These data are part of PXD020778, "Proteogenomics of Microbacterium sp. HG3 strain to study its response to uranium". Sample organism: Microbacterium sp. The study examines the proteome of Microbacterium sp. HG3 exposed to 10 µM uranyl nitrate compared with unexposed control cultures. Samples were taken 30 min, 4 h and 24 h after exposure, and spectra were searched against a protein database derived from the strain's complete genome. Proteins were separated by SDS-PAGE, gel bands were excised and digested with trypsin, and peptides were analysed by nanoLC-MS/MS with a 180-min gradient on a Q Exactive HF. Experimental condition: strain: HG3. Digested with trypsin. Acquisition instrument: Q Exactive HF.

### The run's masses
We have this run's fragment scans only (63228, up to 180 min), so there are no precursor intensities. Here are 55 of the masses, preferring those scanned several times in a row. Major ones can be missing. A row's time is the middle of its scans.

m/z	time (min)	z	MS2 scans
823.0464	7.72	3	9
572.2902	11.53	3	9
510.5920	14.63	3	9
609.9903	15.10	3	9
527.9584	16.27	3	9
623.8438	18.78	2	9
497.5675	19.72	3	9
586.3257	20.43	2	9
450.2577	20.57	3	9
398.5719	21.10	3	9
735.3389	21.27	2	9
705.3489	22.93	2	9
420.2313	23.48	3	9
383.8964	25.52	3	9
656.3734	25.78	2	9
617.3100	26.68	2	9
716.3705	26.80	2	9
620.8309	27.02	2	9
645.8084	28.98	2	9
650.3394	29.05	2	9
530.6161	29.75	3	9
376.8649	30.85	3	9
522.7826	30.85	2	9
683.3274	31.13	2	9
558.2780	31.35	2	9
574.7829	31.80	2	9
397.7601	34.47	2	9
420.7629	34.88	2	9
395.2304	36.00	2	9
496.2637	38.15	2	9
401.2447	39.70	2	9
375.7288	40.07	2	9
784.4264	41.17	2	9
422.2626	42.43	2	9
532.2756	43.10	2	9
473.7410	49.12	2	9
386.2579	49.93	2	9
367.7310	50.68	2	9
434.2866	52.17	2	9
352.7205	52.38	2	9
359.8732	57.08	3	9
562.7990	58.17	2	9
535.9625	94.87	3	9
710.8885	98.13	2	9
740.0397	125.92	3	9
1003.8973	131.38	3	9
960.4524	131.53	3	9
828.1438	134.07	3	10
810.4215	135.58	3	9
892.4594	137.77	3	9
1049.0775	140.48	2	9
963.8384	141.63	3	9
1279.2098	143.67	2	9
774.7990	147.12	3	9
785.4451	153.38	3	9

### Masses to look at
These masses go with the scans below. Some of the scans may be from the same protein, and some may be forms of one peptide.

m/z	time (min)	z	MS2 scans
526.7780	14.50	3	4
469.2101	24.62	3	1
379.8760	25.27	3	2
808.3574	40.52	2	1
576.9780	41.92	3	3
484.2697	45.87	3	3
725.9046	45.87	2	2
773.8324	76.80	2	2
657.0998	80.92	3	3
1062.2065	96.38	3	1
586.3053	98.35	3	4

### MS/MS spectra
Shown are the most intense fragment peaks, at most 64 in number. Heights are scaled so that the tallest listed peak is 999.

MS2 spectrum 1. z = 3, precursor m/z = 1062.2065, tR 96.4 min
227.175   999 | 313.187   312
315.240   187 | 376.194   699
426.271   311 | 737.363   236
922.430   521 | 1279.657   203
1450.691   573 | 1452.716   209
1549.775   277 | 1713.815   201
Marked peaks:
- 227.175: b2+
- 313.187: internal LAQ
- 376.194: y3+
- 426.271: b4+
- 737.363: y6+
- 922.430: y8+
- 1450.691: y13+
Assignment: LLAQLTSNTAPDVFYVGDDKIGQFVDSNR with an M+1 precursor
Confidence: strong, 85%

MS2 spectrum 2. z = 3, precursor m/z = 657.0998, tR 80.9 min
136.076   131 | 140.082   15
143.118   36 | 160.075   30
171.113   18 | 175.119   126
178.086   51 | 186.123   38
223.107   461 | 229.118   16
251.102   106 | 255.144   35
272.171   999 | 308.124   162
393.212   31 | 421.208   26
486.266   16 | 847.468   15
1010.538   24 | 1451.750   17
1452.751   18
Marked peaks: nothing assigned
Assignment: unidentified

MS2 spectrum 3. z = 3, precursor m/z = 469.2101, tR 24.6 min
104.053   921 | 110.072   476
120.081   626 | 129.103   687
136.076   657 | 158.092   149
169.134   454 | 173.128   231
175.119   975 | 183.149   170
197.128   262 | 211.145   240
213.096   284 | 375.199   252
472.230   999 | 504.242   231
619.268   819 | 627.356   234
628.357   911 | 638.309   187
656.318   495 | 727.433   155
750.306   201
Marked peaks:
- 104.053: M immonium
- 158.092: y1-NH3+
- 175.119: y1+
- 375.199: y3+
- 472.230: b3+
- 504.242: y4+
- 619.268: y5+
- 638.309: b5-H2O+
- 656.318: b5+
- 750.306: y6+
Assignment: RWEPSMDEAER
Confidence: very strong, 99%

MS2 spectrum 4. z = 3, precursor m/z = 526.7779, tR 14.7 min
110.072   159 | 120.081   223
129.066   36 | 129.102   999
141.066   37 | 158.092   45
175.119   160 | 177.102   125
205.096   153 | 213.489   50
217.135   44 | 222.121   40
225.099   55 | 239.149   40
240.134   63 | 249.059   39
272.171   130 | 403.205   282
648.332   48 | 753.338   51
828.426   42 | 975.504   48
Marked peaks: nothing assigned
Assignment: unknown

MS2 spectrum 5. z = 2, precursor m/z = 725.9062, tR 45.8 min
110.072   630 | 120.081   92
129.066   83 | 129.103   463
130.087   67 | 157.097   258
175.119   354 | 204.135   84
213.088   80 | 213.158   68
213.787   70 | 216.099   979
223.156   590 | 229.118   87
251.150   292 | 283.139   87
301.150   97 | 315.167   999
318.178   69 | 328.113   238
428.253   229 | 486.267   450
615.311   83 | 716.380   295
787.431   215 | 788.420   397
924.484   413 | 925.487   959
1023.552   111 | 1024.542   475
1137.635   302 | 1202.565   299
Marked peaks:
- 110.072: H immonium
- 129.066: internal AG
- 175.119: y1+
- 216.099: b2+
- 315.167: b3+
- 428.253: b4+
- 716.380: y6+
- 787.431: y7+
- 924.484: y8+
- 1023.552: y9+
Assignment: TNVLVHAGGIWQR
Confidence: strong, 90%

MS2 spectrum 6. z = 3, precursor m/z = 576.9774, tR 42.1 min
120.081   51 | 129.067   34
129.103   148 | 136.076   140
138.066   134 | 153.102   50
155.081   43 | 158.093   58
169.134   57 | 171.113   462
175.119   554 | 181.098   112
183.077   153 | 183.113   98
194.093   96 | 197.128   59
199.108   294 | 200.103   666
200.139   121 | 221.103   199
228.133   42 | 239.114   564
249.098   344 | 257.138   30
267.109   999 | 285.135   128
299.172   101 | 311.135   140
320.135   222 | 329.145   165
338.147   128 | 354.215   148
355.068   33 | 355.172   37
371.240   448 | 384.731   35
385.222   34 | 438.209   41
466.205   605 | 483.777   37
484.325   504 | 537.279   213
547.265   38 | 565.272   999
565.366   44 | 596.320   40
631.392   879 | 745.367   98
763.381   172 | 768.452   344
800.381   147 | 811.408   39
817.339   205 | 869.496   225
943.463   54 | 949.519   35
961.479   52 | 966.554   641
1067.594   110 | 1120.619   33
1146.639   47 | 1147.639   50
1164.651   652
Marked peaks:
- 120.081: F immonium
- 158.093: y1-NH3+
- 169.134: internal VP-CO
- 171.113: internal PT-CO
- 175.119: y1+
- 181.098: internal PT-H2O
- 197.128: internal VP
- 199.108: internal PT
- 200.103: internal AQ
- 200.139: internal QV-CO
- 228.133: internal QV
- 239.114: a2+
- 249.098: b2-H2O+
- 257.138: internal HF-CO
- 267.109: b2+
- 285.135: internal HF
- 299.172: internal AQV
- 311.135: internal EAQ-H2O
- 320.135: b3-H2O+
- 329.145: internal EAQ
- 338.147: b3+
- 354.215: y3-NH3+
- 371.240: y3+
- 384.731: y6++
- 438.209: a4+
- 466.205: b4+
- 483.777: y8++
- 484.325: y4+
- 537.279: a5+
- 547.265: b5-H2O+
- 565.272: b5+
- 596.320: internal PTHFL
- 631.392: y5+
- 745.367: b7-H2O+
- 763.381: b7+
- 768.452: y6+
- 869.496: y7+
- 943.463: b9-H2O+
- 949.519: y8-NH3+
- 961.479: b9+
- 966.554: y8+
- 1067.594: y9+
- 1146.639: y10-H2O+
- 1147.639: y10-NH3+
- 1164.651: y10+
Assignment: HEAQVPTPTHFLPVR
Confidence: very strong, 99%
Source protein: Beta-propeller fold lactonase family protein (PWF71_00485, A0AAJ6AQZ8, Microbacterium maritypicum)

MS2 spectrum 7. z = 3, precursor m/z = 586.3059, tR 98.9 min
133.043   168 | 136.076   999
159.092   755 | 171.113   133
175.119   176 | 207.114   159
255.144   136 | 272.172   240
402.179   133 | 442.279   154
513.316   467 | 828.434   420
Marked peaks:
- 133.043: a1+
- 159.092: W immonium
- 171.113: internal AV
- 175.119: y1+
- 255.144: y2-NH3+
- 272.172: y2+
- 402.179: b4+
- 442.279: y4+
- 513.316: y5+
- 828.434: y7+
Assignment: C[+57.0215]AAVIAETLWEAGIPR
Confidence: strong, 90%

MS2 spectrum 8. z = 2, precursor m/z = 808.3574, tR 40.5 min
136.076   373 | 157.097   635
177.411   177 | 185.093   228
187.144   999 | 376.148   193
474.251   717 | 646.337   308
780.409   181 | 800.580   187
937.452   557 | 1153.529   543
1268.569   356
Marked peaks:
- 136.076: Y immonium
- 157.097: a2+
- 185.093: b2+
- 474.251: y4+
- 646.337: y6+
- 937.452: y8+
- 1153.529: y10+
- 1268.569: y11+
Assignment: SPYDSEQYATPAMR
Confidence: strong, 90%
Source protein: Rubrerythrin family protein (F6W70_08100, A0AAD4A076, Microbacterium maritypicum)

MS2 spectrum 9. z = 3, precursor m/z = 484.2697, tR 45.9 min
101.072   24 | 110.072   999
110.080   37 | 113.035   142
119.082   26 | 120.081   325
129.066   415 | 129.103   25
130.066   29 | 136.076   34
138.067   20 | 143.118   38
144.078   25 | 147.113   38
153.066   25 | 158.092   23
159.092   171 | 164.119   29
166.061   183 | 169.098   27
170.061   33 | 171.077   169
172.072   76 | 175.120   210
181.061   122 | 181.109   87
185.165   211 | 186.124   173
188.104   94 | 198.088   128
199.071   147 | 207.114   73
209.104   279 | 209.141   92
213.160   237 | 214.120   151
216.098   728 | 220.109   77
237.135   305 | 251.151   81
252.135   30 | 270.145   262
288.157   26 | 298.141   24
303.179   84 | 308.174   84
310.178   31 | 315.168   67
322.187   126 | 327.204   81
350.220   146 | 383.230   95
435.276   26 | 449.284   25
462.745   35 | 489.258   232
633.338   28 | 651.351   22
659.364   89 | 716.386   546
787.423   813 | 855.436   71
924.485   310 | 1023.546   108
The same neutral mass as scan 5, in a different charge state and at about the same time. Shared peaks include scan 5's b2+, b3+, y1+, y6+, y7+, y8+ and y9+.
Marked peaks:
- 101.072: Q immonium
- 110.072: H immonium
- 129.066: internal AG
- 158.092: y1-NH3+
- 159.092: W immonium
- 175.120: y1+
- 181.109: internal HA-CO
- 185.165: internal VL-CO
- 186.124: internal NV-CO
- 188.104: a2+
- 198.088: b2-H2O+
- 199.071: b2-NH3+
- 209.104: internal HA
- 209.141: internal VH-CO
- 213.160: internal VL
- 214.120: internal NV
- 216.098: b2+
- 237.135: internal VH
- 298.141: b3-NH3+
- 303.179: y2+
- 308.174: internal VHA
- 315.168: b3+
- 327.204: internal NVL
- 350.220: internal LVH
- 462.745: y8++
- 489.258: y3+
- 659.364: y5+
- 716.386: y6+
- 787.423: y7+
- 924.485: y8+
- 1023.546: y9+
Assignment: TNVLVHAGGIWQR
Confidence: very strong, 99%

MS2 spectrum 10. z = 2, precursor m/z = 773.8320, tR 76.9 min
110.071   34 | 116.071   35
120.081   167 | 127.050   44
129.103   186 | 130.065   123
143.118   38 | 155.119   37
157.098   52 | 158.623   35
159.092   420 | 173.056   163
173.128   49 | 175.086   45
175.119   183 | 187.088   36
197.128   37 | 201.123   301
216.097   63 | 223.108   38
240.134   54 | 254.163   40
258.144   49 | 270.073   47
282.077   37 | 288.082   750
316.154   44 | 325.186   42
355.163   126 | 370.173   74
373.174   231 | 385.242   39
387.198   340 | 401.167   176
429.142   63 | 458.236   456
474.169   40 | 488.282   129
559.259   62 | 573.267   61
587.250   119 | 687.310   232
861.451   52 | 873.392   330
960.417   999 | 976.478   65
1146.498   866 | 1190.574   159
Marked peaks:
- 159.092: W immonium
- 173.056: b2+
- 254.163: internal PR
- 270.073: b3-H2O+
- 288.082: b3+
- 370.173: y3-NH3+
- 373.174: a4+
- 387.198: y3+
- 401.167: b4+
- 458.236: y4+
- 573.267: y5+
- 587.250: b5+
- 687.310: y6+
- 873.392: y7+
- 960.417: y8+
- 1146.498: y9+
Assignment: GDDIWSWNDAPRD
Confidence: very strong, 99%
Source protein: SDR family oxidoreductase (PWF71_00235, A0AAJ6ANE3, Microbacterium maritypicum)

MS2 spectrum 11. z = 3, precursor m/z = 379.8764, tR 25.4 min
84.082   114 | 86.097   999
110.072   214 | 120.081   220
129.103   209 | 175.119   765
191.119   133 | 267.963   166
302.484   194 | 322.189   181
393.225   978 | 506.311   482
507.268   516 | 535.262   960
Marked peaks:
- 86.097: L/I immonium
- 120.081: F immonium
- 175.119: y1+
- 322.189: y2+
- 393.225: y3+
- 506.311: y4+
- 507.268: a5+
- 535.262: b5+
Assignment: YRGSAPLAFR
Confidence: very strong, 99%

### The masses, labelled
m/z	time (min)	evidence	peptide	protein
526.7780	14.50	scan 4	not assigned	-
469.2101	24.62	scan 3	RWEPSMDEAER	-
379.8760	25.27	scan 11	YRGSAPLAFR	-
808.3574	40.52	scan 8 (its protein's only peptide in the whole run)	SPYDSEQYATPAMR	Rubrerythrin family protein (A0AAD4A076) (rests on one peptide)
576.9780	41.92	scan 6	HEAQVPTPTHFLPVR	Beta-propeller fold lactonase family protein (A0AAJ6AQZ8)
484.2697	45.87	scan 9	TNVLVHAGGIWQR	-
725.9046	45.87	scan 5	TNVLVHAGGIWQR	-
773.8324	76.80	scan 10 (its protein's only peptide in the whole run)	GDDIWSWNDAPRD	SDR family oxidoreductase (A0AAJ6ANE3) (rests on one peptide)
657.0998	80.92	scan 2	not assigned	-
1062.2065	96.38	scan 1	LLAQLTSNTAPDVFYVGDDKIGQFVDSNR with an M+1 precursor	-
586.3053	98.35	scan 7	C[+57.0215]AAVIAETLWEAGIPR	-